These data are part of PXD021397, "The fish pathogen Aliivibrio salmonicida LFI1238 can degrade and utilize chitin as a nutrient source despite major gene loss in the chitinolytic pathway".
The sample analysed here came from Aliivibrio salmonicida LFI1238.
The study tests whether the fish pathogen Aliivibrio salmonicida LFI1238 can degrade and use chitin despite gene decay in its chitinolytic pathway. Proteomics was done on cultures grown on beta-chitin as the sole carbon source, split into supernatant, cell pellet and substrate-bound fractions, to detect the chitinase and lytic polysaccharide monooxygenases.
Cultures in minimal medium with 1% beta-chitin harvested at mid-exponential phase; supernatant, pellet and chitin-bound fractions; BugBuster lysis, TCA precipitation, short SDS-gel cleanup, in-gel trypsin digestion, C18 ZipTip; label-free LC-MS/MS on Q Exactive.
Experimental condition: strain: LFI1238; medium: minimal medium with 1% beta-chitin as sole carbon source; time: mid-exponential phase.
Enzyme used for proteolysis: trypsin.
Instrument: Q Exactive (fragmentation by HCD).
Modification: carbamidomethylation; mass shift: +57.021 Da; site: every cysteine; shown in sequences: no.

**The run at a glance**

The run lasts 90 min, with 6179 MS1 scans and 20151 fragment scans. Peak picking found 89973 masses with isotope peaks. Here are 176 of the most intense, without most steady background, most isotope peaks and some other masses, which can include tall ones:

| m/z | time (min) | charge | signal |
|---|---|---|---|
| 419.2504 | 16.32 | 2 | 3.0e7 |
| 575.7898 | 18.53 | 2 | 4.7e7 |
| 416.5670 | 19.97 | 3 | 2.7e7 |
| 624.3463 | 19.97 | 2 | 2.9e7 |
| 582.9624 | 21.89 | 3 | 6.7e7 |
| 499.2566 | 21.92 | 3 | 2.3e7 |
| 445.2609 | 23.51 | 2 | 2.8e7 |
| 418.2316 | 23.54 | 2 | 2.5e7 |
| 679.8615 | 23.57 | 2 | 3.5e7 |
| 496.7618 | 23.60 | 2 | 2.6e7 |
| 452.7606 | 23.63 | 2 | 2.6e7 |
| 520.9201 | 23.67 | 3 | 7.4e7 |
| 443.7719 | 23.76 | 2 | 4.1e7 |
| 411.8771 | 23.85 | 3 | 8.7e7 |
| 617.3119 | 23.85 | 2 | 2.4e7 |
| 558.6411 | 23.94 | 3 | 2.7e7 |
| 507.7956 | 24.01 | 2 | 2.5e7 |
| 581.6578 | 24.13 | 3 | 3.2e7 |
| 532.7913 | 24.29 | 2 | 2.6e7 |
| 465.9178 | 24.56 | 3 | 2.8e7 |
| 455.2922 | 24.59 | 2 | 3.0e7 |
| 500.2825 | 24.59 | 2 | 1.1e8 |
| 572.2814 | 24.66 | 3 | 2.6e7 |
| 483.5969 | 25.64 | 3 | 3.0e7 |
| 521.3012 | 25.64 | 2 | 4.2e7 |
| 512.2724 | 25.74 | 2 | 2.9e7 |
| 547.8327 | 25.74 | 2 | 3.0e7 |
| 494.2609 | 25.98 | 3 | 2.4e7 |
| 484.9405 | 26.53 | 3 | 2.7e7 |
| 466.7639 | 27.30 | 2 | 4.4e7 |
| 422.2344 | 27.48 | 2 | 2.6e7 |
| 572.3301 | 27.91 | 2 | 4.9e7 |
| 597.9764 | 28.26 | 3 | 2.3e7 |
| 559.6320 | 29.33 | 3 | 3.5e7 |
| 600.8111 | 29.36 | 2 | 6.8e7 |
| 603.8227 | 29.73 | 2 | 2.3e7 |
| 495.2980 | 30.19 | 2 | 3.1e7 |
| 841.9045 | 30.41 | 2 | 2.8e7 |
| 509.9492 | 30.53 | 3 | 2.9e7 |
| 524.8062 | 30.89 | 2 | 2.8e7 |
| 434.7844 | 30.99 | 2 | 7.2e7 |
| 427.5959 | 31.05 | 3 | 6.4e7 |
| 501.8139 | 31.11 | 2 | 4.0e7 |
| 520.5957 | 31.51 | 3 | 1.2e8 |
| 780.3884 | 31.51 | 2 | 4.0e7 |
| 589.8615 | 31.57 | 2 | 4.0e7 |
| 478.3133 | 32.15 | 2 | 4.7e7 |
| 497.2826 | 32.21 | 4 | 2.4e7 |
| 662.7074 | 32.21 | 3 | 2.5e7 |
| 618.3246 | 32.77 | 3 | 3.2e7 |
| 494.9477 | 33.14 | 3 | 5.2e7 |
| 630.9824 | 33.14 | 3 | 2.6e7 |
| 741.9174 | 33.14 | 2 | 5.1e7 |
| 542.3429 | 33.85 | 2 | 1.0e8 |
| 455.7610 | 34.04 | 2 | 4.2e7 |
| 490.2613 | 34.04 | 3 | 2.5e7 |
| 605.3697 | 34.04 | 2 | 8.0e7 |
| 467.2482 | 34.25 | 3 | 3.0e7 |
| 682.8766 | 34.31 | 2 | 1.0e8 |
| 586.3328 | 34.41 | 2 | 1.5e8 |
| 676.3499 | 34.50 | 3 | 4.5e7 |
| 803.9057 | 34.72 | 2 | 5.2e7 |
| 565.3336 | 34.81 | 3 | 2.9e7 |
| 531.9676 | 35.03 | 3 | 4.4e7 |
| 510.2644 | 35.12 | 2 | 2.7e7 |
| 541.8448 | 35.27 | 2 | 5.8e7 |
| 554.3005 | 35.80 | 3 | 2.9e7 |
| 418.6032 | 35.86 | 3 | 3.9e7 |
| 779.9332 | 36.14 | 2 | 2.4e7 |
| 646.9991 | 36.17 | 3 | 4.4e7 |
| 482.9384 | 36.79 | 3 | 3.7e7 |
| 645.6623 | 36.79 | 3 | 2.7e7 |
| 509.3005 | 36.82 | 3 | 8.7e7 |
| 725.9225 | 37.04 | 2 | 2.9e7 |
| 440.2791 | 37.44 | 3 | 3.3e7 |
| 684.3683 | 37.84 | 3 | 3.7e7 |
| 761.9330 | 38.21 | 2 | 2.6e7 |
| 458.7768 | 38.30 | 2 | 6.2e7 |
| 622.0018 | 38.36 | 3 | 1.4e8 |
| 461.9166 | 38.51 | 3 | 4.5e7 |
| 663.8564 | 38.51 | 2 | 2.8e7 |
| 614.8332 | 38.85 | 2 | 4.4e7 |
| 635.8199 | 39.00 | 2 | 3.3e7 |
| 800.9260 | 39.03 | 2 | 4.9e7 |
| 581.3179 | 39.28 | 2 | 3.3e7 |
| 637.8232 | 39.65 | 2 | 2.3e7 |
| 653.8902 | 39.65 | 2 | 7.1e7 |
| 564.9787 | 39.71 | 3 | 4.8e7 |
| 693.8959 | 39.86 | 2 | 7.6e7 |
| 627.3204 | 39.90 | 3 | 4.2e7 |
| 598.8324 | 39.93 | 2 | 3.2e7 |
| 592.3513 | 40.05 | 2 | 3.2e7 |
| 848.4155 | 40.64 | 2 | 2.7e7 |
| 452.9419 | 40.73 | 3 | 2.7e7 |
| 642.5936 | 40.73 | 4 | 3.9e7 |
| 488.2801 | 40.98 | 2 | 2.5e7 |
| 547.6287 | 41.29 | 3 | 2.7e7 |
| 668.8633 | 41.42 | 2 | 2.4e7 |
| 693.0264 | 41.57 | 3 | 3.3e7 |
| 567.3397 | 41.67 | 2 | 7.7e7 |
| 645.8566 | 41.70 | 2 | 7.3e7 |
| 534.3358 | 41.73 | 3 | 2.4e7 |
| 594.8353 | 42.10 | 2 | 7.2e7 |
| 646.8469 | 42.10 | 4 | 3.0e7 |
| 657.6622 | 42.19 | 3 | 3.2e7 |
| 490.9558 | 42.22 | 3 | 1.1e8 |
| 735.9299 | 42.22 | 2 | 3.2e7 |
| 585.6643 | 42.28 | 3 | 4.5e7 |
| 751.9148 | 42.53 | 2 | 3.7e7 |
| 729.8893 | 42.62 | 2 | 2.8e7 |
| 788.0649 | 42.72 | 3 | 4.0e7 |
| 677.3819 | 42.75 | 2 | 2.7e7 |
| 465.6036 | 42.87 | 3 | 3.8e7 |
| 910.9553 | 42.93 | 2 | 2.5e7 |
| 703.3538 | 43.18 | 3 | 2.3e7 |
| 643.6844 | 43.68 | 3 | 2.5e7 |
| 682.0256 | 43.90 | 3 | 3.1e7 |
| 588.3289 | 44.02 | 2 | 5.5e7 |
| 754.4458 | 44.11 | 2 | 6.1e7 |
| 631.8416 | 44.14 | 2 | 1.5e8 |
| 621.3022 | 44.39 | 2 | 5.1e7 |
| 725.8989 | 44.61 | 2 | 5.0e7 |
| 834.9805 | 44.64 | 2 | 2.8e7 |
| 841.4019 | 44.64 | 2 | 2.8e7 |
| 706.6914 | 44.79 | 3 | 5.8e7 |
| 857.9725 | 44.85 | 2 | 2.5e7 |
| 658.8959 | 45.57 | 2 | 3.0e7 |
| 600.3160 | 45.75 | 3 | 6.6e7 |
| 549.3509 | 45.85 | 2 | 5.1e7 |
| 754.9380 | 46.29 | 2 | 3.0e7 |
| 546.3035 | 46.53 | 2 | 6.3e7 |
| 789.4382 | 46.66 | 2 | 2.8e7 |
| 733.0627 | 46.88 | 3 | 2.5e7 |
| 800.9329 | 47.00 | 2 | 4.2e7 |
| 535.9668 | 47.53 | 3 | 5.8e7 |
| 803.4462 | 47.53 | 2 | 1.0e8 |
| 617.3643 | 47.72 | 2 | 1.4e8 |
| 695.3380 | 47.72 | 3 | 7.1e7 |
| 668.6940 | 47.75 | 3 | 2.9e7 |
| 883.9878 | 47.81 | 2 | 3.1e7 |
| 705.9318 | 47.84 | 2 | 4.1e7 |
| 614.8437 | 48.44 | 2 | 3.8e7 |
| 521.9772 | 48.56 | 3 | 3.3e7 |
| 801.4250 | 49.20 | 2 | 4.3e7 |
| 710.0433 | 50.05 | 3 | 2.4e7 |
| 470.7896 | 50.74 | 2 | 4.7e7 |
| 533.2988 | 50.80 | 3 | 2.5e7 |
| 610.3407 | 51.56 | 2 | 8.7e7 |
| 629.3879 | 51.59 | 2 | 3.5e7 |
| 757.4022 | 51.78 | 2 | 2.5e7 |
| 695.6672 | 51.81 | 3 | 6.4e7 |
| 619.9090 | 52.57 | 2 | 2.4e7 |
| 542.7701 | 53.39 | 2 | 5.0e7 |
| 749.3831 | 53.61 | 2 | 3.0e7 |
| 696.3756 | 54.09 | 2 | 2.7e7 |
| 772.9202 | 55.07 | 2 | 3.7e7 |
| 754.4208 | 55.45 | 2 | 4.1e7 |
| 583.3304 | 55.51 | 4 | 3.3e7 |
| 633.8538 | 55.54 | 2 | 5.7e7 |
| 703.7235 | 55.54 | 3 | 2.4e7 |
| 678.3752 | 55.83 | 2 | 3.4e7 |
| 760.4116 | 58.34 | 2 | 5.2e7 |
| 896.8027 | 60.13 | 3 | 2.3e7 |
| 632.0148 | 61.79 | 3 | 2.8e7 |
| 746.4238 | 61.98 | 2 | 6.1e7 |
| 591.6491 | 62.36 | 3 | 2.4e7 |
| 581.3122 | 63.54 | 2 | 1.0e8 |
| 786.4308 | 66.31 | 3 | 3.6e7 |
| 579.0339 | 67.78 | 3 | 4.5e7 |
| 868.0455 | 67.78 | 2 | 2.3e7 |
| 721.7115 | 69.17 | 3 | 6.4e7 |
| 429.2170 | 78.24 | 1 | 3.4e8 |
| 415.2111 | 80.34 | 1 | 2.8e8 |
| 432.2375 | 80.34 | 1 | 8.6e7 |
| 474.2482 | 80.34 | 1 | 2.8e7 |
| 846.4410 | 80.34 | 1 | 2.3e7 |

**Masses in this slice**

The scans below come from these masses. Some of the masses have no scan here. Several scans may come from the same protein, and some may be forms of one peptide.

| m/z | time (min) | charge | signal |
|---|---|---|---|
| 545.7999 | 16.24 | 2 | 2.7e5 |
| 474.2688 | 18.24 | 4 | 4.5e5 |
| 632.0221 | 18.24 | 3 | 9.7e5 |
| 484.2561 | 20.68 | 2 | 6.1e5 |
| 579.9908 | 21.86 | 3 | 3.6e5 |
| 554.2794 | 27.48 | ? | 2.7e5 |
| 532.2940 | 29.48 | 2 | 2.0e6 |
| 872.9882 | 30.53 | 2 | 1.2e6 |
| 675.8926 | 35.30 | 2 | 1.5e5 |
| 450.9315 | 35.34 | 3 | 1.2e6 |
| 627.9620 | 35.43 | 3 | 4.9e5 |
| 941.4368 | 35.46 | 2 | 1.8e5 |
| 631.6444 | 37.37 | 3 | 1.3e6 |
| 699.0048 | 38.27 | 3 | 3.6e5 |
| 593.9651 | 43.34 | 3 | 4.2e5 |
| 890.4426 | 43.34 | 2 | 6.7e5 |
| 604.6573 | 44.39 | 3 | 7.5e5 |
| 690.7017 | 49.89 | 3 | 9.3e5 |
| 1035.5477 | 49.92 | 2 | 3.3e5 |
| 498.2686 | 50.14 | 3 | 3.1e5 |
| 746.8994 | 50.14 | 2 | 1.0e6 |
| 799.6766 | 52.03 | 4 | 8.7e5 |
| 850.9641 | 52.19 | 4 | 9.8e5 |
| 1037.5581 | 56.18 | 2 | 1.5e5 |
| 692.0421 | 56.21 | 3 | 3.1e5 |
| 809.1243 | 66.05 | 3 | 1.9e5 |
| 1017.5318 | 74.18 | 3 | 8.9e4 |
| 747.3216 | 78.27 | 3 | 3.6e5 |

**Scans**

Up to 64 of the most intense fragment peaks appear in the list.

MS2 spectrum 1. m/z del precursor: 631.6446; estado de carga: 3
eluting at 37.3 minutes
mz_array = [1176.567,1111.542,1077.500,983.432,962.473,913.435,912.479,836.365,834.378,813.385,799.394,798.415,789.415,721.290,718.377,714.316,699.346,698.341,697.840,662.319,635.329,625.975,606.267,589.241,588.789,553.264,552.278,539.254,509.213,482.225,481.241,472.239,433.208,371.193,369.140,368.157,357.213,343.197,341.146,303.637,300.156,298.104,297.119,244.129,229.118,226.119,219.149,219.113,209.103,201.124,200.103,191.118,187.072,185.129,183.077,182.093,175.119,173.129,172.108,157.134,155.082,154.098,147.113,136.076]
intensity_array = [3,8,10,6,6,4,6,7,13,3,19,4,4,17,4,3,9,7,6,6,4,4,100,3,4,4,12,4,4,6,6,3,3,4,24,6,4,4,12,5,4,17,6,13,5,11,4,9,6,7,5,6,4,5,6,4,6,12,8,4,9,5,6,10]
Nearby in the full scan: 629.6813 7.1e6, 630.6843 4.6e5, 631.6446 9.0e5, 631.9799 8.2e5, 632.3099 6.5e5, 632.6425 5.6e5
Proposed sequence: QADALAFVDKIDPSSCR - 99%
Protein: Orotidine 5'-phosphate decarboxylase (pyrF, B6EIY4)
Assigned peaks:
mz,ion
157.134,int AL-CO
172.108,a2
175.119,y1
182.093,b2-H2O
183.077,b2-NH3
185.129,int AL
187.072,int AD
191.118,int AF-CO
200.103,b2
201.124,int ID-CO
219.113,int AF
229.118,int ID
244.129,int DK
297.119,b3-H2O
298.104,b3-NH3
300.156,int DAL
303.637,y5++
343.197,int VDK
357.213,int DKI
368.157,b4-H2O
369.140,b4-NH3
371.193,int ADAL
433.208,int AFVD
472.239,int DKID
481.241,b5-H2O
482.225,b5-NH3
509.213,y4
539.254,y9++
552.278,b6-H2O
553.264,b6-NH3
588.789,y10++
589.241,y5-NH3
606.267,y5
635.329,b12-H2O++
662.319,y11++
697.840,y12++
698.341,y12++ isotope
699.346,b7-H2O
721.290,y6
798.415,b8-H2O
799.394,b8-NH3
834.378,y7
913.435,b9-H2O
962.473,y8
1077.500,y9
1176.567,y10

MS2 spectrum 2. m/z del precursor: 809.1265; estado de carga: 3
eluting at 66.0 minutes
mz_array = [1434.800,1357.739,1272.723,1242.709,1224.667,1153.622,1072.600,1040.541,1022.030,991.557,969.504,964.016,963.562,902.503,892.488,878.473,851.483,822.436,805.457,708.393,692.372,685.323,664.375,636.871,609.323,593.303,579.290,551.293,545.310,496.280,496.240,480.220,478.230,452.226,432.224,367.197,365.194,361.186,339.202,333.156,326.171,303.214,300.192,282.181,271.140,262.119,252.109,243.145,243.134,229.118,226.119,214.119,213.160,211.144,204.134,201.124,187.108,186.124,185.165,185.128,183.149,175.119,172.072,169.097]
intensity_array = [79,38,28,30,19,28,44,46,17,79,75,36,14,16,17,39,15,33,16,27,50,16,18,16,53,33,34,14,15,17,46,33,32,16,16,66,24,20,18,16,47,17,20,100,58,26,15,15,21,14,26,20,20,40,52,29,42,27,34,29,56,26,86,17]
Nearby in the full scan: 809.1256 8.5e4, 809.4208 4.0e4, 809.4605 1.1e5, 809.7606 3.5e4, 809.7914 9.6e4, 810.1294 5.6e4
Proposed sequence: VSIVDINHIPIALAFNVIEYGK - 90%
Protein: Polymerase beta nucleotidyltransferase domain-containing protein (VSAL_I3044, B6EHE9)
Assigned peaks:
mz,ion
169.097,b2-H2O
183.149,int IP-CO
185.128,int IA
185.165,int IV-CO
186.124,y2-H2O
187.108,b2
201.124,int SI
204.134,y2
211.144,int IP
213.160,int IV
214.119,int NV
229.118,int DI
243.134,int IE
252.109,int NH
262.119,int FN
282.181,b3-H2O
300.192,b3
333.156,int AFN
361.186,int FNV
365.194,int INH
367.197,y3
432.224,int AFNV
478.230,y4-H2O
480.220,int DINH
496.240,y4
496.280,b9++
609.323,y5
636.871,b12++
708.393,y6
822.436,y7
878.473,b8
963.562,a9
969.504,y8
991.557,b9
1040.541,y9
1153.622,y10
1224.667,y11
1272.723,b12
1434.800,y13
Probable co-eluting peptide: GNVLDPIDMIDGIGLEELVEKR, 3+, precursor 809.10. Ions: b2 172.072, y1 175.119, b3 271.140, y2 303.214, y9 1072.600, y11 1242.709, y12 1357.739

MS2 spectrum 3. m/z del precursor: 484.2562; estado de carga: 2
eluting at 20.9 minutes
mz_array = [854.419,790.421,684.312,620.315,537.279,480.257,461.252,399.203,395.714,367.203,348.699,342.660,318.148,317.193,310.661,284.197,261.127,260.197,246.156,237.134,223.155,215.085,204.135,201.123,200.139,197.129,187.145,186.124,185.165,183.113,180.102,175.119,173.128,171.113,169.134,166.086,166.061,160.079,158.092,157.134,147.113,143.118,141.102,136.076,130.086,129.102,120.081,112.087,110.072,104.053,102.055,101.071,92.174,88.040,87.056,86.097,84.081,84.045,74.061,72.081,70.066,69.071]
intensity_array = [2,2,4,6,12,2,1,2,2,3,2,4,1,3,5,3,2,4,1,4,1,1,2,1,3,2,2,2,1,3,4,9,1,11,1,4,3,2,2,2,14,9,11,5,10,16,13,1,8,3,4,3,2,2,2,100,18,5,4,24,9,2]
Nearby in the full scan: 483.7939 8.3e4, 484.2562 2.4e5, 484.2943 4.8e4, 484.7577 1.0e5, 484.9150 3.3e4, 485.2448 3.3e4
Proposed sequence: IGLM(+15.99)GYAAR - 99%
Protein: Aminotransferase class-V (VSAL_I0445, B6ELR7)
Assigned peaks:
mz,ion
86.097,immonium L/I
104.053,immonium M
112.087,immonium R-NH3
136.076,immonium Y
143.118,a2
158.092,y1-NH3
171.113,b2
175.119,y1
246.156,y2
261.127,int LM(+15.99)
284.197,b3
310.661,y6-CH4SO++
317.193,y3
318.148,int GLM(+15.99)
342.660,y6++
367.203,y7-CH4SO++
399.203,y7++
480.257,y4
537.279,y5
620.315,y6-CH4SO
684.312,y6
790.421,y8-CH4SO
854.419,y8

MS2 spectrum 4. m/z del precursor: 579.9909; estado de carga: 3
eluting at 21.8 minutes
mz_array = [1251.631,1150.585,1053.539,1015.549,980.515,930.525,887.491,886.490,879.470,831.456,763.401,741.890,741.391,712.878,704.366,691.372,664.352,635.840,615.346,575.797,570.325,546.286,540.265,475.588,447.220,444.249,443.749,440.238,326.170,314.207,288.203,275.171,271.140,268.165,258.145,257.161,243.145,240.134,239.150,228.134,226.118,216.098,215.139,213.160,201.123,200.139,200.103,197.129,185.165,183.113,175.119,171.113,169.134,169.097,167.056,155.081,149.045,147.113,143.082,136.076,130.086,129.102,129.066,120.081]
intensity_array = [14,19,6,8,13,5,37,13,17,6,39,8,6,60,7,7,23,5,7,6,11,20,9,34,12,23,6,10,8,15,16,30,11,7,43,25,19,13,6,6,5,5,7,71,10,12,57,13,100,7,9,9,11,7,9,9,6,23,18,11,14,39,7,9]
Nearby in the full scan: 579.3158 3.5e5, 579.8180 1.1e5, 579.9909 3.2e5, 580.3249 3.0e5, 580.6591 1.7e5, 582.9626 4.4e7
Proposed sequence: LVTPGIRPVGSDVGDQK - 99%
Protein: Orotidine 5'-phosphate decarboxylase (pyrF, B6EIY4)
Assigned peaks:
mz,ion
129.102,y1-H2O
130.086,y1-NH3
147.113,y1
155.081,int PG
169.134,int PV-CO
171.113,int GI
183.113,int VT-H2O
185.165,a2
197.129,int PV
201.123,int VT
213.160,b2
257.161,y2-H2O
258.145,y2-NH3
268.165,int PGI
275.171,y2
314.207,b3
447.220,y4
475.588,y14+++
546.286,y5
635.840,y12++
664.352,y13++
704.366,y14-NH3++
712.878,y14++
763.401,y15++

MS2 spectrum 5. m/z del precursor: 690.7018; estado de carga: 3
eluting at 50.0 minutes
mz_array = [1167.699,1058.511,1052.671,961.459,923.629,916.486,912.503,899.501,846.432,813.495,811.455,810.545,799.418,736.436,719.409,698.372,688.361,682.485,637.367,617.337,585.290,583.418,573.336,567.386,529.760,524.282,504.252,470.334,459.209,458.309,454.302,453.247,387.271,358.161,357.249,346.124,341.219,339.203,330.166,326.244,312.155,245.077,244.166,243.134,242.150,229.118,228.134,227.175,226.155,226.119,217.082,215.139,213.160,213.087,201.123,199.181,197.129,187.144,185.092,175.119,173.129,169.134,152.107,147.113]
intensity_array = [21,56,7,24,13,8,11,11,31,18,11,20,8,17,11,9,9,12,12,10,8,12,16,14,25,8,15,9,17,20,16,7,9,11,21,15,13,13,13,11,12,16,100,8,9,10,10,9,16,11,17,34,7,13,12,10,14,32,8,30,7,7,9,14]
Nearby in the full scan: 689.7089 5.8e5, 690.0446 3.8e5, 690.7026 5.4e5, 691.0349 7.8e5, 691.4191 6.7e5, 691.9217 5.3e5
Proposed sequence: LPQLNAVYIPDGTDDALVR - 99%
Protein: Aminotransferase class-V (VSAL_I0445, B6ELR7)
Assigned peaks:
mz,ion
175.119,y1
339.203,b3
387.271,y3
453.247,int PQLN
458.309,y4
524.282,int PQLNA
529.760,y10++
573.336,y5
637.367,b6
688.361,y6
719.409,b7-NH3
736.436,b7
846.432,y8
899.501,b8
961.459,y9
1058.511,y10

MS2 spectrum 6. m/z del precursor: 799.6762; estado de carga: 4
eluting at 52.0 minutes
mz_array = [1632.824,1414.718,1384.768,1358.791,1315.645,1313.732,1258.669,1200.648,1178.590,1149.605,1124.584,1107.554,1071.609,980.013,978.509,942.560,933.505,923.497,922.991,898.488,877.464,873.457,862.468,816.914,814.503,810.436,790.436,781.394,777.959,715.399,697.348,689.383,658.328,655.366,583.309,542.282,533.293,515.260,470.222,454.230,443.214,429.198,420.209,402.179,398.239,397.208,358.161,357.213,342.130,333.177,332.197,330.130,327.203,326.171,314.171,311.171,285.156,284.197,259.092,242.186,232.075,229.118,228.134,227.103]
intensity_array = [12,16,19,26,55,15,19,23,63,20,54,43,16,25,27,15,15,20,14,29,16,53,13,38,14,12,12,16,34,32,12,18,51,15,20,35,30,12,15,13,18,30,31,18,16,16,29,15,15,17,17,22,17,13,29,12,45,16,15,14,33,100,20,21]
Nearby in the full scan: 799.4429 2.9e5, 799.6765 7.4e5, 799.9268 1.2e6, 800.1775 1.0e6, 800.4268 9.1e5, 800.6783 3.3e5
Proposed sequence: VEEALIKDPEINVIAFVHAETSTGVLSDAK - 99%
Protein: Aminotransferase class-V (VSAL_I0445, B6ELR7)
Assigned peaks:
mz,ion
227.103,int PE
228.134,int IN
229.118,b2
242.186,int IK
259.092,int EE
284.197,int VIA
314.171,int EAL
327.203,int INV
330.130,int EEA
332.197,int IAF
333.177,y3
342.130,int DPE
357.213,int IKD
358.161,b3
398.239,int NVIA
420.209,y4
429.198,b4
443.214,int EEAL
454.230,int PEIN
470.222,int KDPE
533.293,y5
542.282,b5
655.366,b6
658.328,y13++
689.383,y7
781.394,y15++
790.436,y8
816.914,y16++
873.457,y17++
877.464,y9
898.488,b8
922.991,y18++
923.497,y18++ isotope
978.509,y10
980.013,y19++
1107.554,y11
1124.584,b10
1149.605,y22++
1178.590,y12
1315.645,y13
1414.718,y14
1632.824,y16

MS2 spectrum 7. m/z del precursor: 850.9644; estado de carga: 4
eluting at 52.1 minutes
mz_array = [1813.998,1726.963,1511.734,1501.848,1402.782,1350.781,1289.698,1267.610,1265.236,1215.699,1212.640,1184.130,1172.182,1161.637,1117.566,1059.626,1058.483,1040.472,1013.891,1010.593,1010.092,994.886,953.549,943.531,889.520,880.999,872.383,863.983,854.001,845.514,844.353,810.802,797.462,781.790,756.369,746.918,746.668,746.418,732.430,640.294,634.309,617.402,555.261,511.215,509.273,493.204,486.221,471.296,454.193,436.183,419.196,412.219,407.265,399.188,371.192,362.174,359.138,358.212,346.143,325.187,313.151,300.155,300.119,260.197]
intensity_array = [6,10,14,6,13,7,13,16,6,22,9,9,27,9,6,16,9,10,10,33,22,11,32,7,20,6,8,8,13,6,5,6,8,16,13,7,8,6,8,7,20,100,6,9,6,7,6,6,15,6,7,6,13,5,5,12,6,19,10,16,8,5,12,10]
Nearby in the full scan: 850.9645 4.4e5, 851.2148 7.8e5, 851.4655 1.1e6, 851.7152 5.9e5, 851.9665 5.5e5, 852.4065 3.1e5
Proposed sequence: TLM(+15.99)GPGPSDVSPQVLQALSRPTIGHLDPLFIK - 99%
Protein: Aminotransferase class-V (VSAL_I0445, B6ELR7)
Assigned peaks:
mz,ion
260.197,y2
300.119,int PSD
313.151,int SPQ
325.187,int PQV
358.212,int PLF
359.138,int M(+15.99)GPG
362.174,b3
399.188,int PSDV
407.265,y3
412.219,int VSPQ
419.196,b4
454.193,int PGPSD
471.296,int PLFI
486.221,int PSDVS
509.273,b6-CH4SO
555.261,b6-H2O
617.402,y5
732.430,y6
781.790,y21+++
797.462,y14++
810.802,y22+++
845.514,y7
854.001,y15++
872.383,b9
880.999,y16-NH3++
889.520,y16++
943.531,y26+++
953.549,y17++
994.886,y28+++
1010.092,y18++
1010.593,y18++ isotope
1013.891,y29+++
1040.472,b11-H2O
1058.483,b11
1059.626,y19++
1172.182,y21++
1215.699,y22++
1265.236,y23++
1350.781,y12

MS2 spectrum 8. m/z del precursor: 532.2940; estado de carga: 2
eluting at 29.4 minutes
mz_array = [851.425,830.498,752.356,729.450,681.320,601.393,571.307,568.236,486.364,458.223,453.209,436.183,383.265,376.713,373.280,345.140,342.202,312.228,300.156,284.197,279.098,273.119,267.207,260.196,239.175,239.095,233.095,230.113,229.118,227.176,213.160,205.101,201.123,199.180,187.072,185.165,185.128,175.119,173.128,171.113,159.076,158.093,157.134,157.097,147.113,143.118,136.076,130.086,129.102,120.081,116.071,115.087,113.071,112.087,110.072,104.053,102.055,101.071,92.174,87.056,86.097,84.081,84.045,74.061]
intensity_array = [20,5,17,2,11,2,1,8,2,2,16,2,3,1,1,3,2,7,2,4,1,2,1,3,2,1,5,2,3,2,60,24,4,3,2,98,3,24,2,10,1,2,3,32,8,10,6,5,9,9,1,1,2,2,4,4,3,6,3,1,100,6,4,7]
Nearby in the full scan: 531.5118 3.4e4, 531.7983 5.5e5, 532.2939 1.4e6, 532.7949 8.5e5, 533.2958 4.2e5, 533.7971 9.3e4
Proposed sequence: VIVALDYDR - 99%
Protein: Orotidine 5'-phosphate decarboxylase (pyrF, B6EIY4)
Assigned peaks:
mz,ion
86.097,immonium L/I
112.087,immonium R-NH3
136.076,immonium Y
143.118,int VA-CO
157.134,int AL-CO
158.093,y1-NH3
171.113,int VA
175.119,y1
185.128,int AL
185.165,a2
201.123,int LD-CO
213.160,b2
229.118,int LD
273.119,y2-NH3
279.098,int DY
284.197,int IVA
300.156,int ALD
312.228,b3
383.265,b4
436.183,y3-NH3
453.209,y3
568.236,y4
681.320,y5
752.356,y6
851.425,y7

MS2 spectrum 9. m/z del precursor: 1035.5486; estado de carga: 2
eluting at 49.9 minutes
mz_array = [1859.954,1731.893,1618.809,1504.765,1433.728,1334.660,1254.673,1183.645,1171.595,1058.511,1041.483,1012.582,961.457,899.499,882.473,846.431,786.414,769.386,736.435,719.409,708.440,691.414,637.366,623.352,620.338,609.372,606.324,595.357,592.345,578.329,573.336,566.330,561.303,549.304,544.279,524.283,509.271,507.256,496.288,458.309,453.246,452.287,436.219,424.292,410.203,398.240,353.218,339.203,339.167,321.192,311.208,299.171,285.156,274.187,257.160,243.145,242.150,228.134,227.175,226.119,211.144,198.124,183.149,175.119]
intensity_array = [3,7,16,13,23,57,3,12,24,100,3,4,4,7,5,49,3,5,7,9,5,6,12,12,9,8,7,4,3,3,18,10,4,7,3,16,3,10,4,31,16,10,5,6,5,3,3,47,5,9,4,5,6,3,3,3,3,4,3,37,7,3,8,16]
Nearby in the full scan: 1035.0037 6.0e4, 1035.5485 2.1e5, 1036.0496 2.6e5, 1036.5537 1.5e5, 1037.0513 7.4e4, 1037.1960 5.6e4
Same neutral mass as scan 5, in a different charge state and at about the same time. The peaks in common include scan 5's b7, b8, y1, y4, y5, y8, y9 and y10.
Proposed sequence: LPQLNAVYIPDGTDDALVR - 99%
Protein: Aminotransferase class-V (VSAL_I0445, B6ELR7)
Assigned peaks:
mz,ion
175.119,y1
183.149,a2
198.124,int PQ-CO
211.144,b2
226.119,int PQ
228.134,int LN
242.150,int QL
257.160,y2-NH3
274.187,y2
285.156,int NAV
299.171,int LNA
311.208,a3
321.192,b3-H2O
339.203,b3
398.240,int LNAV
424.292,a4
452.287,b4
453.246,int PQLN
458.309,y4
524.283,int PQLNA
549.304,b5-NH3
566.330,b5
573.336,y5
609.372,a6
620.338,b6-NH3
623.352,int PQLNAV
637.366,b6
708.440,a7
719.409,b7-NH3
736.435,b7
846.431,y8
882.473,b8-NH3
899.499,b8
961.457,y9
1012.582,b9
1041.483,y10-NH3
1058.511,y10
1171.595,y11
1334.660,y12
1433.728,y13
1504.765,y14
1618.809,y15
1731.893,y16
1859.954,y17

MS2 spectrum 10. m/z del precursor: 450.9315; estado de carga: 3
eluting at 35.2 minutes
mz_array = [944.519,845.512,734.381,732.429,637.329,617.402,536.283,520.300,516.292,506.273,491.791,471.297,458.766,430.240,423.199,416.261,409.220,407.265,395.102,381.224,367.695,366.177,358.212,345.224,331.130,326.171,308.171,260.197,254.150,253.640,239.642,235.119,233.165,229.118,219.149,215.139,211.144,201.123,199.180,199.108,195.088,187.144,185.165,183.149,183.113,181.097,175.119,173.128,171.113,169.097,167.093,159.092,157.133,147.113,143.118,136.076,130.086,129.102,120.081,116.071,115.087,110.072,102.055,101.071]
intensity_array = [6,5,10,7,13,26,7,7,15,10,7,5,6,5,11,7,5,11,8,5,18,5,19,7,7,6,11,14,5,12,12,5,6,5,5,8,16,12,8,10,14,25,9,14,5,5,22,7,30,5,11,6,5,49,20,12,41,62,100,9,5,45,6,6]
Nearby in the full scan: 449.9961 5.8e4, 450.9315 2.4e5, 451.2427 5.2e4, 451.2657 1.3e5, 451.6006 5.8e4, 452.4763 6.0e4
Relative to scan 7, this peptide measures about 2050.06 Da lighter. Shared peaks include that scan's y2, y3, y5, y6 and y7.
Proposed sequence: PTIGHLDPLFIK - 99%
Protein: Aminotransferase class-V (VSAL_I0445, B6ELR7)
Assigned peaks:
mz,ion
110.072,immonium H
120.081,immonium F
129.102,y1-H2O
130.086,y1-NH3
147.113,y1
167.093,int GH-CO
171.113,a2
181.097,b2-H2O
183.149,int PL-CO
187.144,int TI-CO
195.088,int GH
199.108,b2
201.123,int LD-CO
211.144,int PL
215.139,int TI
229.118,int LD
253.640,b5++
260.197,y2
308.171,int IGH
326.171,int LDP
358.212,int PLF
366.177,int HLD
367.695,b7++
407.265,y3
409.220,int TIGH
423.199,int GHLD
471.297,int PLFI
491.791,y8++
506.273,b5
520.300,y9++
617.402,y5
732.429,y6
734.381,b7
845.512,y7
944.519,b9

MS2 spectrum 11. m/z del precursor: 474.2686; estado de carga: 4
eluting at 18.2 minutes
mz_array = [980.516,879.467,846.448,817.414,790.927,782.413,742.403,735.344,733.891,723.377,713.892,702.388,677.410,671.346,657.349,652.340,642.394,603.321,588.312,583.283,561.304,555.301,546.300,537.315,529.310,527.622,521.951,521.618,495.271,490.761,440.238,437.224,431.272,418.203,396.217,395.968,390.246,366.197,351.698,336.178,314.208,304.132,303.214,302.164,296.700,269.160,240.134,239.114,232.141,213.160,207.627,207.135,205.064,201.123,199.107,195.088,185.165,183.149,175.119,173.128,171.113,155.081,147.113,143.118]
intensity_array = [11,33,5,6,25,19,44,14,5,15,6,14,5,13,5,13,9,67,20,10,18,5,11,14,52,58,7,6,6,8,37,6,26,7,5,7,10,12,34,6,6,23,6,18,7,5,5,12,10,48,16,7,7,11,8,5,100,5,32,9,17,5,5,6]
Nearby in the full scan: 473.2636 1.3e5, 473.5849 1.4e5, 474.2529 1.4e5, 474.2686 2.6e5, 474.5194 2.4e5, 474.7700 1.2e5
Compared with scan 4, the neutral mass is about 156.09 Da heavier. The peaks in common include scan 4's b2 and b3. Moved by the same mass, divided by the ion's charge: that scan's y1 to 303.214 (y2 here), y2 to 431.272 (y3 here), y4 to 603.321 (y5 here), y5 to 702.388 (y6 here), y12++ to 713.892 (y13++ here).
Proposed sequence: LVTPGIRPVGSDVGDQKR - 99%
Protein: Orotidine 5'-phosphate decarboxylase (pyrF, B6EIY4)
Assigned peaks:
mz,ion
143.118,int GI-CO
155.081,int PG
171.113,int GI
173.128,int VT-CO
175.119,y1
185.165,a2
199.107,int TP
201.123,int VT
207.627,y3-NH3++
213.160,b2
302.164,y5++
303.214,y2
314.208,b3
351.698,y6++
395.968,y15++++
396.217,y15++++ isotope
431.272,y3
495.271,y14+++
527.622,y15+++
546.300,y4
561.304,y16+++
603.321,y5
657.349,y12++
702.388,y6
713.892,y13++
733.891,y14-NH3++
742.403,y14++
782.413,y15-NH3++
790.927,y15++
817.414,y7
Probable co-eluting peptide: THSSLGLADFSKR, 3+, precursor 473.58. Ions: b2 239.114, y3 390.246, y4 537.315, b6 583.283, y5 652.340, y6 723.377

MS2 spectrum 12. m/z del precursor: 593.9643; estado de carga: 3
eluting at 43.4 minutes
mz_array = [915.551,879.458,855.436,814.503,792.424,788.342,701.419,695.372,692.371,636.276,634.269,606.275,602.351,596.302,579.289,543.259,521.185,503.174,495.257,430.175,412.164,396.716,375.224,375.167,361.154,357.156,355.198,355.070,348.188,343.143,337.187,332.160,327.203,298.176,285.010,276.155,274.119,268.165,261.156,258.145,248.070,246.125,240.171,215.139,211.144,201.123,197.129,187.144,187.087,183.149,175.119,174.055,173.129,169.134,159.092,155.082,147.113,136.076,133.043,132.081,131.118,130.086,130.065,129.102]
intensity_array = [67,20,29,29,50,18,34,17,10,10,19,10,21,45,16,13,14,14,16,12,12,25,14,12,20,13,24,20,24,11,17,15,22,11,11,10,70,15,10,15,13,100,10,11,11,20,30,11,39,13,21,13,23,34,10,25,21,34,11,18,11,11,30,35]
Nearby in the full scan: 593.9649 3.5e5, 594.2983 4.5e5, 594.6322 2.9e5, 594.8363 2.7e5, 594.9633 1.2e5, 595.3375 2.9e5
Proposed sequence: CLSCIPGLSPVTFSNK - 99%
Protein: Aminotransferase class-V (VSAL_I0445, B6ELR7)
Assigned peaks:
mz,ion
129.102,y1-H2O
130.086,y1-NH3
133.043,a1
147.113,y1
246.125,a2
258.145,int GLS
261.156,y2
268.165,int IPG
274.119,b2
298.176,int LSP
343.143,b3-H2O
348.188,y3
355.198,int PGLS
361.154,b3
396.716,y7++
495.257,y4
503.174,b4-H2O
521.185,b4
596.302,y5
606.275,a5
634.269,b5
695.372,y6
788.342,b7
792.424,y7
879.458,y8
Probable co-eluting peptide: SWTLVNIVEK, 2+, precursor 594.84. Ions: y2 276.155, b3 375.167, y3 375.224, y5 602.351, y6 701.419, y7 814.503, y8 915.551

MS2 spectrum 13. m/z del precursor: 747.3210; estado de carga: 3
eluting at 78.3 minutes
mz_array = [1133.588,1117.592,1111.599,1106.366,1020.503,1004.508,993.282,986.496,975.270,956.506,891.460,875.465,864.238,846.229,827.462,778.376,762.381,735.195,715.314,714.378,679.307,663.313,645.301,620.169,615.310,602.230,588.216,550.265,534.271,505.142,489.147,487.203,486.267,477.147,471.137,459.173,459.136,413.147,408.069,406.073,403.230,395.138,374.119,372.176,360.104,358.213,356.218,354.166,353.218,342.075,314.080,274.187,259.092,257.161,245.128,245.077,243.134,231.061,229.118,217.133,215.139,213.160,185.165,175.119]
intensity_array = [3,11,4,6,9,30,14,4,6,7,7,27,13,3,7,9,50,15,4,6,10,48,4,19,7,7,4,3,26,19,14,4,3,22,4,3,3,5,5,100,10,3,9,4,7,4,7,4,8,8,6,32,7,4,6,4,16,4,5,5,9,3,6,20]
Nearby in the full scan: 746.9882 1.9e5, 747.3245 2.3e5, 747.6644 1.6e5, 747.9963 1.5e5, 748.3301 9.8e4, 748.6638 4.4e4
Proposed sequence: not identified

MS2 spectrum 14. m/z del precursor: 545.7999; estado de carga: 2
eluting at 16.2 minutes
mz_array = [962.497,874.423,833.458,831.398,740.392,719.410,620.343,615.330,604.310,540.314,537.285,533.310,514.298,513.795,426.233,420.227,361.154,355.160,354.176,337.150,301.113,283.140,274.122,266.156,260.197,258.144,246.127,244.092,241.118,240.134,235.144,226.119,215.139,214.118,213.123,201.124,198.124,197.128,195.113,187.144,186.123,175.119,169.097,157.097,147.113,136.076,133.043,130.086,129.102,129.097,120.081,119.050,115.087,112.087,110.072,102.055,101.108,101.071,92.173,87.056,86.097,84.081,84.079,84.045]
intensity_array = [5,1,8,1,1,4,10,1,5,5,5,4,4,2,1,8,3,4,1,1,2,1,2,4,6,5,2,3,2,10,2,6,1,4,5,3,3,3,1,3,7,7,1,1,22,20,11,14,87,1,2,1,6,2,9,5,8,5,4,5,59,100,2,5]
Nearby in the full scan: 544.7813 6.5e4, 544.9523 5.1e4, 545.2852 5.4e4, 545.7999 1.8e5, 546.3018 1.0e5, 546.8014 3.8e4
Proposed sequence: KENVSLCLK - 99%
Protein: Aminotransferase class-V (VSAL_I0445, B6ELR7)
Assigned peaks:
mz,ion
84.045,immonium E-H2O
84.081,immonium K-NH3
86.097,immonium L/I
87.056,immonium N
101.108,a1
102.055,immonium E
129.102,y1-H2O
130.086,y1-NH3
133.043,immonium C(cam)
147.113,y1
240.134,b2-H2O
241.118,b2-NH3
258.144,b2
260.197,y2
354.176,b3-H2O
355.160,b3-NH3
361.154,int SLC
420.227,y3
533.310,y4
537.285,p-NH3++
620.343,y5
719.410,y6
831.398,b7
833.458,y7
962.497,y8

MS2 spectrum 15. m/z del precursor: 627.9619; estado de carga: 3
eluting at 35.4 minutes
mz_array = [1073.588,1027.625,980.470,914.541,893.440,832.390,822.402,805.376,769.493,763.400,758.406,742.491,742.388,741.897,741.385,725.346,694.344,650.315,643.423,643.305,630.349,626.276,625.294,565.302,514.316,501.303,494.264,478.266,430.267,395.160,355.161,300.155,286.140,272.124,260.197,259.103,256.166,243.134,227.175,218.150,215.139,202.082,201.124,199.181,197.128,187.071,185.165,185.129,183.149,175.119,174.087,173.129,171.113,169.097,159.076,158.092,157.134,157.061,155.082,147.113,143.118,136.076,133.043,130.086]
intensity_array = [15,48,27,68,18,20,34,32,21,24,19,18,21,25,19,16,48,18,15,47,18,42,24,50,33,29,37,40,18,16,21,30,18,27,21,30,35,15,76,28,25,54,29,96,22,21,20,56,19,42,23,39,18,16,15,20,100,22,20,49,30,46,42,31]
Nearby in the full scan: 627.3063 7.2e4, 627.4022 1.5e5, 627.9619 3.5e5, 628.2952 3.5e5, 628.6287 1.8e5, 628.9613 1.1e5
Proposed sequence: NSGLDGVVCSAQEASM(+15.99)LK - 99%
Protein: Orotidine 5'-phosphate decarboxylase (pyrF, B6EIY4)
Assigned peaks:
mz,ion
130.086,y1-NH3
133.043,immonium C(cam)
147.113,y1
174.087,a2
202.082,b2
256.166,int GVV
259.103,b3
260.197,y2
272.124,int DGV
286.140,int GLD
355.161,b4-NH3
430.267,y4-CH4SO
494.264,y4
501.303,y5-CH4SO
565.302,y5
625.294,b7-H2O
626.276,b7-NH3
630.349,y6-CH4SO
643.305,b7
694.344,y6
725.346,b8-NH3
758.406,y7-CH4SO
805.376,y7-NH3
822.402,y7
832.390,y16-NH3++
893.440,y8
980.470,y9

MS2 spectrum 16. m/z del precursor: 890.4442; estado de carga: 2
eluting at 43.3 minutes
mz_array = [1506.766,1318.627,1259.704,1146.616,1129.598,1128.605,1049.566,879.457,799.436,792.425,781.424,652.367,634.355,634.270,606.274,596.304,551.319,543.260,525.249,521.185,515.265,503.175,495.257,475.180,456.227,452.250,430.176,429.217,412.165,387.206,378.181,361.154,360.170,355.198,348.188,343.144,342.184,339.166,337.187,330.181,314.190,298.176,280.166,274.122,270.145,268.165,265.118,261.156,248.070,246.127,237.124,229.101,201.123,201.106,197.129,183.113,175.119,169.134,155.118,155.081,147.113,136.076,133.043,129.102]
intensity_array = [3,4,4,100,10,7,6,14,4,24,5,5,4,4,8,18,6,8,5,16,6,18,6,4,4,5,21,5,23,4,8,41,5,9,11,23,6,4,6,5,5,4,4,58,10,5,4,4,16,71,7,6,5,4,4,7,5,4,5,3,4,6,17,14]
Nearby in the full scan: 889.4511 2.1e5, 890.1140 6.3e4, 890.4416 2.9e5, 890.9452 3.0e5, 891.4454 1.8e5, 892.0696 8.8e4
The same neutral mass as scan 12, at another charge and at about the same time. The peaks in common include that scan's b5, y1, y2, y3, y4, y5, y7 and y8.
Proposed sequence: CLSCIPGLSPVTFSNK - 99%
Protein: Aminotransferase class-V (VSAL_I0445, B6ELR7)
Assigned peaks:
mz,ion
129.102,y1-H2O
133.043,a1
147.113,y1
155.081,int PG
169.134,int PV-CO
183.113,int LS-H2O
197.129,int PV
201.123,int LS
246.127,a2
248.070,int SC
261.156,y2
268.165,int IPG
274.122,b2
280.166,int LSP-H2O
298.176,int LSP
330.181,y3-H2O
343.144,b3-H2O
348.188,y3
355.198,int PGLS
361.154,b3
452.250,int PGLSP
495.257,y4
503.175,b4-H2O
521.185,b4
551.319,int PGLSPV
596.304,y5
606.274,a5
634.270,b5
792.425,y7
879.457,y8
1049.566,y10
1128.605,y11-H2O
1129.598,y11-NH3
1146.616,y11
1259.704,y12
1506.766,y14

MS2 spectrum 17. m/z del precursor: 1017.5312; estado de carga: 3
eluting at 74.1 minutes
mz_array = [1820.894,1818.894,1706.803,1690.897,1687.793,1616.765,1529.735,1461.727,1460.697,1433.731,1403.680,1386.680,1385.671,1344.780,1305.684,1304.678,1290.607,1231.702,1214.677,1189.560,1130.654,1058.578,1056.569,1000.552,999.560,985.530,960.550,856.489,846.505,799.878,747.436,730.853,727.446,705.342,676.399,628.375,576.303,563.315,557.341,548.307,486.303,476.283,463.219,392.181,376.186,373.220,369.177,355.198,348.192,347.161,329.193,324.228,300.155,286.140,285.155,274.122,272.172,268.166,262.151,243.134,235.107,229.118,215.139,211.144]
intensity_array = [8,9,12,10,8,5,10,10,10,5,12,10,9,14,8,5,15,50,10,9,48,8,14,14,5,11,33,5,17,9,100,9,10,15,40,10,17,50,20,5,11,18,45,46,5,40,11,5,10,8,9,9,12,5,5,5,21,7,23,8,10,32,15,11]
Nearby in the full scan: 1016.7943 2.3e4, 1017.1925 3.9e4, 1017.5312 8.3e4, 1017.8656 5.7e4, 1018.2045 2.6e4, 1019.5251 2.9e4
Proposed sequence: DLYALEFEAHTLGSSALTLGNVALSTISR selected as M+1 - 99%
Protein: histidine kinase (VSAL_II0307, B6EQT3)
Assigned peaks:
mz,ion
215.139,int TL
229.118,b2
235.107,int YA
243.134,int LE
262.151,y2
285.155,int LGN
348.192,int LYA
392.181,b3
463.219,b4
476.283,y4
548.307,a5
563.315,y5
576.303,b5
676.399,y6
705.342,b6
730.853,b13++
747.436,y7
846.505,y8
960.550,y9
999.560,y20++
1000.552,y10-NH3
1130.654,y11
1189.560,b10
1214.677,y12-NH3
1231.702,y12
1290.607,b11
1344.780,y13
1385.671,b12-H2O
1386.680,b12-H2O isotope
1403.680,b12
1460.697,b13
1529.735,b14-H2O
1616.765,b15-H2O
1687.793,b16-H2O
1818.894,b17

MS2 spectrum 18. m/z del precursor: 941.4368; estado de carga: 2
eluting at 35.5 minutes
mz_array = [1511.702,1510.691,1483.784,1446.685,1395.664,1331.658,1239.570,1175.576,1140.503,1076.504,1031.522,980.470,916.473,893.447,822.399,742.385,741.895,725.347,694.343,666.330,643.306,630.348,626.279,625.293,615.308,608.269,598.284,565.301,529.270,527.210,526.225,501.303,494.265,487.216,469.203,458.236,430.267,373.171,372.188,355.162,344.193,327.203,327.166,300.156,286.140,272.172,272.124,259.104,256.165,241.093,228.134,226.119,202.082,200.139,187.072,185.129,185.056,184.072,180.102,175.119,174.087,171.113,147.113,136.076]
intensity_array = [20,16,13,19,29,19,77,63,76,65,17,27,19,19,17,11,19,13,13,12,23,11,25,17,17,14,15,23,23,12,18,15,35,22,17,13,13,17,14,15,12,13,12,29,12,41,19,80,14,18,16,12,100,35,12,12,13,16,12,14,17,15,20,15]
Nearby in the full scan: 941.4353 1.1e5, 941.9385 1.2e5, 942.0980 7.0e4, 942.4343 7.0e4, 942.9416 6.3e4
The same neutral mass as scan 15, at another charge and at about the same time. The peaks in common include scan 15's b7, y1, y4, y5, y6, y7, y8 and y9.
Proposed sequence: NSGLDGVVCSAQEASM(+15.99)LK - 99%
Protein: Orotidine 5'-phosphate decarboxylase (pyrF, B6EIY4)
Assigned peaks:
mz,ion
147.113,y1
171.113,int GL
174.087,a2
184.072,b2-H2O
185.056,b2-NH3
202.082,b2
241.093,b3-H2O
256.165,int GVV
259.104,b3
272.124,int DGV
286.140,int GLD
344.193,a4
355.162,b4-NH3
372.188,b4
373.171,int SGLD
430.267,y4-CH4SO
469.203,b5-H2O
487.216,b5
494.265,y4
501.303,y5-CH4SO
526.225,b6-H2O
527.210,b6-NH3
565.301,y5
615.308,a7
625.293,b7-H2O
626.279,b7-NH3
630.348,y6-CH4SO
643.306,b7
694.343,y6
725.347,b8-NH3
822.399,y7
893.447,y8
916.473,y9-CH4SO
980.470,y9
1076.504,y10-CH4SO
1140.503,y10
1175.576,y11-CH4SO
1239.570,y11
1331.658,y13-CH4SO
1395.664,y13
1446.685,y14-CH4SO
1510.691,y14
1511.702,y14 isotope

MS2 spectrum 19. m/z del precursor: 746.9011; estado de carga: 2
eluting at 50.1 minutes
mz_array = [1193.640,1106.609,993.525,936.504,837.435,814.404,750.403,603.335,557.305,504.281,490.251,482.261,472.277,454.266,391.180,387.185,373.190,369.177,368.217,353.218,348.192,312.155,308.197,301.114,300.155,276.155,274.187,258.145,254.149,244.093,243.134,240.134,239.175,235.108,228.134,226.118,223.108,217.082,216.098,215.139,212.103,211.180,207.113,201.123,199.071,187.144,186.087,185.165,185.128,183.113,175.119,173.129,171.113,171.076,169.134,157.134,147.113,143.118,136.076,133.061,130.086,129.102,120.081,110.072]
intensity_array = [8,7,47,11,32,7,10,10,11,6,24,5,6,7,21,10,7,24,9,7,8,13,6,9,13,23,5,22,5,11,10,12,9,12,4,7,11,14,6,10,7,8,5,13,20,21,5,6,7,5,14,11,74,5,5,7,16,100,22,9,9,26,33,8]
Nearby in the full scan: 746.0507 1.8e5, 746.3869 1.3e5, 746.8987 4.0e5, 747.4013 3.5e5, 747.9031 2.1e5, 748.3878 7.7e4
Proposed sequence: GLESLGVSFIVDEK - 99%
Protein: Aminotransferase class-V (VSAL_I0445, B6ELR7)
Assigned peaks:
mz,ion
120.081,immonium F
129.102,y1-H2O
130.086,y1-NH3
143.118,a2
147.113,y1
171.113,b2
173.129,int SL-CO
183.113,int SL-H2O
199.071,int ES-H2O
201.123,int SL
207.113,int SF-CO
215.139,int LE-CO
217.082,int ES
235.108,int SF
243.134,int LE
258.145,y2-H2O
276.155,y2
300.155,b3
348.192,int SFI
369.177,b4-H2O
387.185,b4
391.180,y3
482.261,b5-H2O
490.251,y4
603.335,y5
750.403,y6
837.435,y7
936.504,y8
993.525,y9
1106.609,y10
1193.640,y11

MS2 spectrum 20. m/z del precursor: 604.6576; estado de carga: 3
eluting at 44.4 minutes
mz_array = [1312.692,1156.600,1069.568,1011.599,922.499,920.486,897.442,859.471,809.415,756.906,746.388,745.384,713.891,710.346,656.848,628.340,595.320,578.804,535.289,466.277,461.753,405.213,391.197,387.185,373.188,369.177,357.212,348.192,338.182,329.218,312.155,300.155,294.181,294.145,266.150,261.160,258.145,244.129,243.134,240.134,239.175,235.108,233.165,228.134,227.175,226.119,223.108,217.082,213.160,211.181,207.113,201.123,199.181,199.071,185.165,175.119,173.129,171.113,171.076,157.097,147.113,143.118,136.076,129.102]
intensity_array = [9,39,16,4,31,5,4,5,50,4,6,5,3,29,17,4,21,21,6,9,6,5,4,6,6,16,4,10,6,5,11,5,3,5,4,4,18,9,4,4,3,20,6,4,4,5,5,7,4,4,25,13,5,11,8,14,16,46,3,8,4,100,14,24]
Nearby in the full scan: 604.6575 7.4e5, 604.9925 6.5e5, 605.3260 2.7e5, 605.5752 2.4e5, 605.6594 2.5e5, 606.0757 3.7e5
Relative to scan 19, this peptide measures about 319.16 Da heavier. The peaks in common include that scan's b2, b3 and b4. Moved by the same mass: scan 19's y1 to 466.277 (y3 here), y2 to 595.320 (y4 here), y3 to 710.346 (y5 here), y4 to 809.415 (y6 here), y5 to 922.499 (y7 here).
Proposed sequence: GLESLGVSFIVDEKYR - 99%
Protein: Aminotransferase class-V (VSAL_I0445, B6ELR7)
Assigned peaks:
mz,ion
129.102,int GV-CO
136.076,immonium Y
143.118,a2
157.097,int GV
171.113,b2
173.129,int SL-CO
175.119,y1
185.165,int IV-CO
199.071,int ES-H2O
201.123,int SL
207.113,int SF-CO
213.160,int IV
217.082,int ES
226.119,int GVS-H2O
233.165,int FI-CO
235.108,int SF
240.134,int EK-H2O
243.134,int LE
244.129,int GVS
258.145,int EK
261.160,int FI
300.155,b3
338.182,y2
348.192,int SFI
357.212,int SLGV
369.177,b4-H2O
387.185,b4
391.197,int GVSF
405.213,y6++
461.753,y7++
466.277,y3
535.289,y8++
578.804,y9++
595.320,y4
628.340,y10++
656.848,y11++
710.346,y5
756.906,y13++
809.415,y6
922.499,y7
1069.568,y8
1156.600,y9
1312.692,y11

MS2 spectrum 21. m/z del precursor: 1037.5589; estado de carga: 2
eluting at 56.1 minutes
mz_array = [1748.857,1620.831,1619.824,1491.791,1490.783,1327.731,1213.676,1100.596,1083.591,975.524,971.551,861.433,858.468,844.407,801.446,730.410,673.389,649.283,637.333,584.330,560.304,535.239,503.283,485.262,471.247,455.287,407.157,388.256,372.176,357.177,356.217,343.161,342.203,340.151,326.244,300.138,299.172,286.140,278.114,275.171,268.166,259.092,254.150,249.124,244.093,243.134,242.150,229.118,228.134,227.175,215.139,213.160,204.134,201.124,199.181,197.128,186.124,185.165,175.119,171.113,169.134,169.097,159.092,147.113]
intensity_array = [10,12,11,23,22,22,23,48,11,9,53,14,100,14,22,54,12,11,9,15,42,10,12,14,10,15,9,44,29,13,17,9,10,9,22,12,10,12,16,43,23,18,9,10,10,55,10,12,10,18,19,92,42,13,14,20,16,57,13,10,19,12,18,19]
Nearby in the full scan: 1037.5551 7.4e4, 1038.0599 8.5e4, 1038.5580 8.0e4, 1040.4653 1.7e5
Proposed sequence: VLLEEYNLEIGAGLGDLAGK - 99%
Protein: Aminotransferase class-V (VSAL_I0445, B6ELR7)
Assigned peaks:
mz,ion
147.113,y1
171.113,int IG
185.165,a2
186.124,y2-H2O
199.181,int LL-CO
201.124,int DL-CO
204.134,y2
213.160,b2
215.139,int LE-CO
227.175,int LL
228.134,int NL
229.118,int DL
242.150,int IGA
243.134,int LE
259.092,int EE
275.171,y3
278.114,int YN
286.140,int LGD
299.172,int IGAG
326.244,b3
343.161,int GLGD
356.217,int LLE
357.177,int NLE
372.176,int LEE
388.256,y4
407.157,int EYN
455.287,b4
485.262,int LLEE
503.283,y5
535.239,int LEEY
560.304,y6
584.330,b5
673.389,y7
730.410,y8
801.446,y9
844.407,b7-NH3
858.468,y10
861.433,b7
971.551,y11
1100.596,y12
1213.676,y13
1327.731,y14
1490.783,y15
1491.791,y15 isotope
1619.824,y16
1620.831,y16 isotope
1748.857,y17

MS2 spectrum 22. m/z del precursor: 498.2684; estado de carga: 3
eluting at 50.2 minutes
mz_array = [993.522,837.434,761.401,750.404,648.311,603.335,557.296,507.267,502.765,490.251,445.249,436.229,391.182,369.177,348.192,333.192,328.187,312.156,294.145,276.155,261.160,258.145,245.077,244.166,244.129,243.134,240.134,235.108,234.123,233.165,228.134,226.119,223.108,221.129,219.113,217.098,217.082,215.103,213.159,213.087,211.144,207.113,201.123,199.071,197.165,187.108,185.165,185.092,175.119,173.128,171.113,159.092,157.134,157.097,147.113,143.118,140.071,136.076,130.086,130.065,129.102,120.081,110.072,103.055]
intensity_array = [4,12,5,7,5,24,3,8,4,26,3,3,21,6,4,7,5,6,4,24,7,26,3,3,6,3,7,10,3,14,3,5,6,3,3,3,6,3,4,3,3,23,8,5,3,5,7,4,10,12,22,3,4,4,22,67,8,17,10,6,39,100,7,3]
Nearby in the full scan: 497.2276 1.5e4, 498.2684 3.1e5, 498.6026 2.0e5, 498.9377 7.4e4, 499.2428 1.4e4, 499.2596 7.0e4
Same neutral mass as scan 19, in a different charge state and at about the same time. Recurring here: that scan's y1, y2, y3, y4, y5, y6, y7 and y9.
Proposed sequence: GLESLGVSFIVDEK - 99%
Protein: Aminotransferase class-V (VSAL_I0445, B6ELR7)
Assigned peaks:
mz,ion
120.081,immonium F
129.102,y1-H2O
130.086,y1-NH3
143.118,a2
147.113,y1
157.097,int GV
171.113,b2
173.128,int SL-CO
185.165,int IV-CO
187.108,int VS
199.071,int ES-H2O
201.123,int SL
207.113,int SF-CO
213.159,int IV
215.103,int VD
217.082,int ES
217.098,int SF-H2O
226.119,int GVS-H2O
233.165,int FI-CO
235.108,int SF
243.134,int LE
244.129,int GVS
245.077,int DE
258.145,y2-H2O
261.160,int FI
276.155,y2
328.187,int IVD
348.192,int SFI
369.177,b4-H2O
391.182,y3
490.251,y4
557.296,b6
603.335,y5
750.404,y6
837.434,y7
993.522,y9

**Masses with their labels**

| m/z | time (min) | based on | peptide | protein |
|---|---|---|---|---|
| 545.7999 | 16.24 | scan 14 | KENVSLCLK | Aminotransferase class-V (B6ELR7) |
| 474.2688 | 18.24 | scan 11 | LVTPGIRPVGSDVGDQKR | pyrF |
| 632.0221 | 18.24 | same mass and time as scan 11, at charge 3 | LVTPGIRPVGSDVGDQKR | pyrF |
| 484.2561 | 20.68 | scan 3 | IGLM(+15.99)GYAAR | Aminotransferase class-V (B6ELR7) |
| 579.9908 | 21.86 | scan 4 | LVTPGIRPVGSDVGDQK | pyrF |
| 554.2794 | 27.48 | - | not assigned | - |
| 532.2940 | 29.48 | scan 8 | VIVALDYDR | pyrF |
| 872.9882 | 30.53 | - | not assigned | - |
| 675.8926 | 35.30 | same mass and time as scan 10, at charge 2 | PTIGHLDPLFIK | Aminotransferase class-V (B6ELR7) |
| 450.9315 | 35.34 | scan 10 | PTIGHLDPLFIK | Aminotransferase class-V (B6ELR7) |
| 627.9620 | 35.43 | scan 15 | NSGLDGVVCSAQEASM(+15.99)LK | pyrF |
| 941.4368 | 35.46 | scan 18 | NSGLDGVVCSAQEASM(+15.99)LK | pyrF |
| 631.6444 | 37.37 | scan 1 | QADALAFVDKIDPSSCR | pyrF |
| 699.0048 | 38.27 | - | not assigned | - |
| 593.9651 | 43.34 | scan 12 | CLSCIPGLSPVTFSNK | Aminotransferase class-V (B6ELR7) |
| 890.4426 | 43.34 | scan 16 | CLSCIPGLSPVTFSNK | Aminotransferase class-V (B6ELR7) |
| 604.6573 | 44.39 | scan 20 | GLESLGVSFIVDEKYR | Aminotransferase class-V (B6ELR7) |
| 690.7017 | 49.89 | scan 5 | LPQLNAVYIPDGTDDALVR | Aminotransferase class-V (B6ELR7) |
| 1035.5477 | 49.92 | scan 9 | LPQLNAVYIPDGTDDALVR | Aminotransferase class-V (B6ELR7) |
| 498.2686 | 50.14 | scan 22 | GLESLGVSFIVDEK | Aminotransferase class-V (B6ELR7) |
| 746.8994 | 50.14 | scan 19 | GLESLGVSFIVDEK | Aminotransferase class-V (B6ELR7) |
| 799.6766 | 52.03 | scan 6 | VEEALIKDPEINVIAFVHAETSTGVLSDAK | Aminotransferase class-V (B6ELR7) |
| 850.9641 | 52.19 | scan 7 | TLM(+15.99)GPGPSDVSPQVLQALSRPTIGHLDPLFIK | Aminotransferase class-V (B6ELR7) |
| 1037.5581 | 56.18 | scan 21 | VLLEEYNLEIGAGLGDLAGK | Aminotransferase class-V (B6ELR7) |
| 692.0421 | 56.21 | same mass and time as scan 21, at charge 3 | VLLEEYNLEIGAGLGDLAGK | Aminotransferase class-V (B6ELR7) |
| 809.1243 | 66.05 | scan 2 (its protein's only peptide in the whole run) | VSIVDINHIPIALAFNVIEYGK | Polymerase beta nucleotidyltransferase domain-containing protein (B6EHE9) (rests on one peptide) |
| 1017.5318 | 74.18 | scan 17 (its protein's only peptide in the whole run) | DLYALEFEAHTLGSSALTLGNVALSTISR selected as M+1 | histidine kinase (B6EQT3) (rests on one peptide) |
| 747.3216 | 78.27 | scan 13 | not assigned | - |

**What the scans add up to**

- Scans 1, 4, 8, 11, 15 and 18: 5 peptides of Orotidine 5'-phosphate decarboxylase (pyrF, B6EIY4). These scans cover residues 6-31, 149-166 and 175-192 of its 234 residues.
- Scans 3, 5, 6, 7, 9, 10, 12, 14, 16, 19, 20, 21 and 22: 10 peptides of Aminotransferase class-V (VSAL_I0445, B6ELR7). These scans cover residues 10-41, 125-154, 197-212, 287-321, 323-342 and 346-363 of its 369 residues.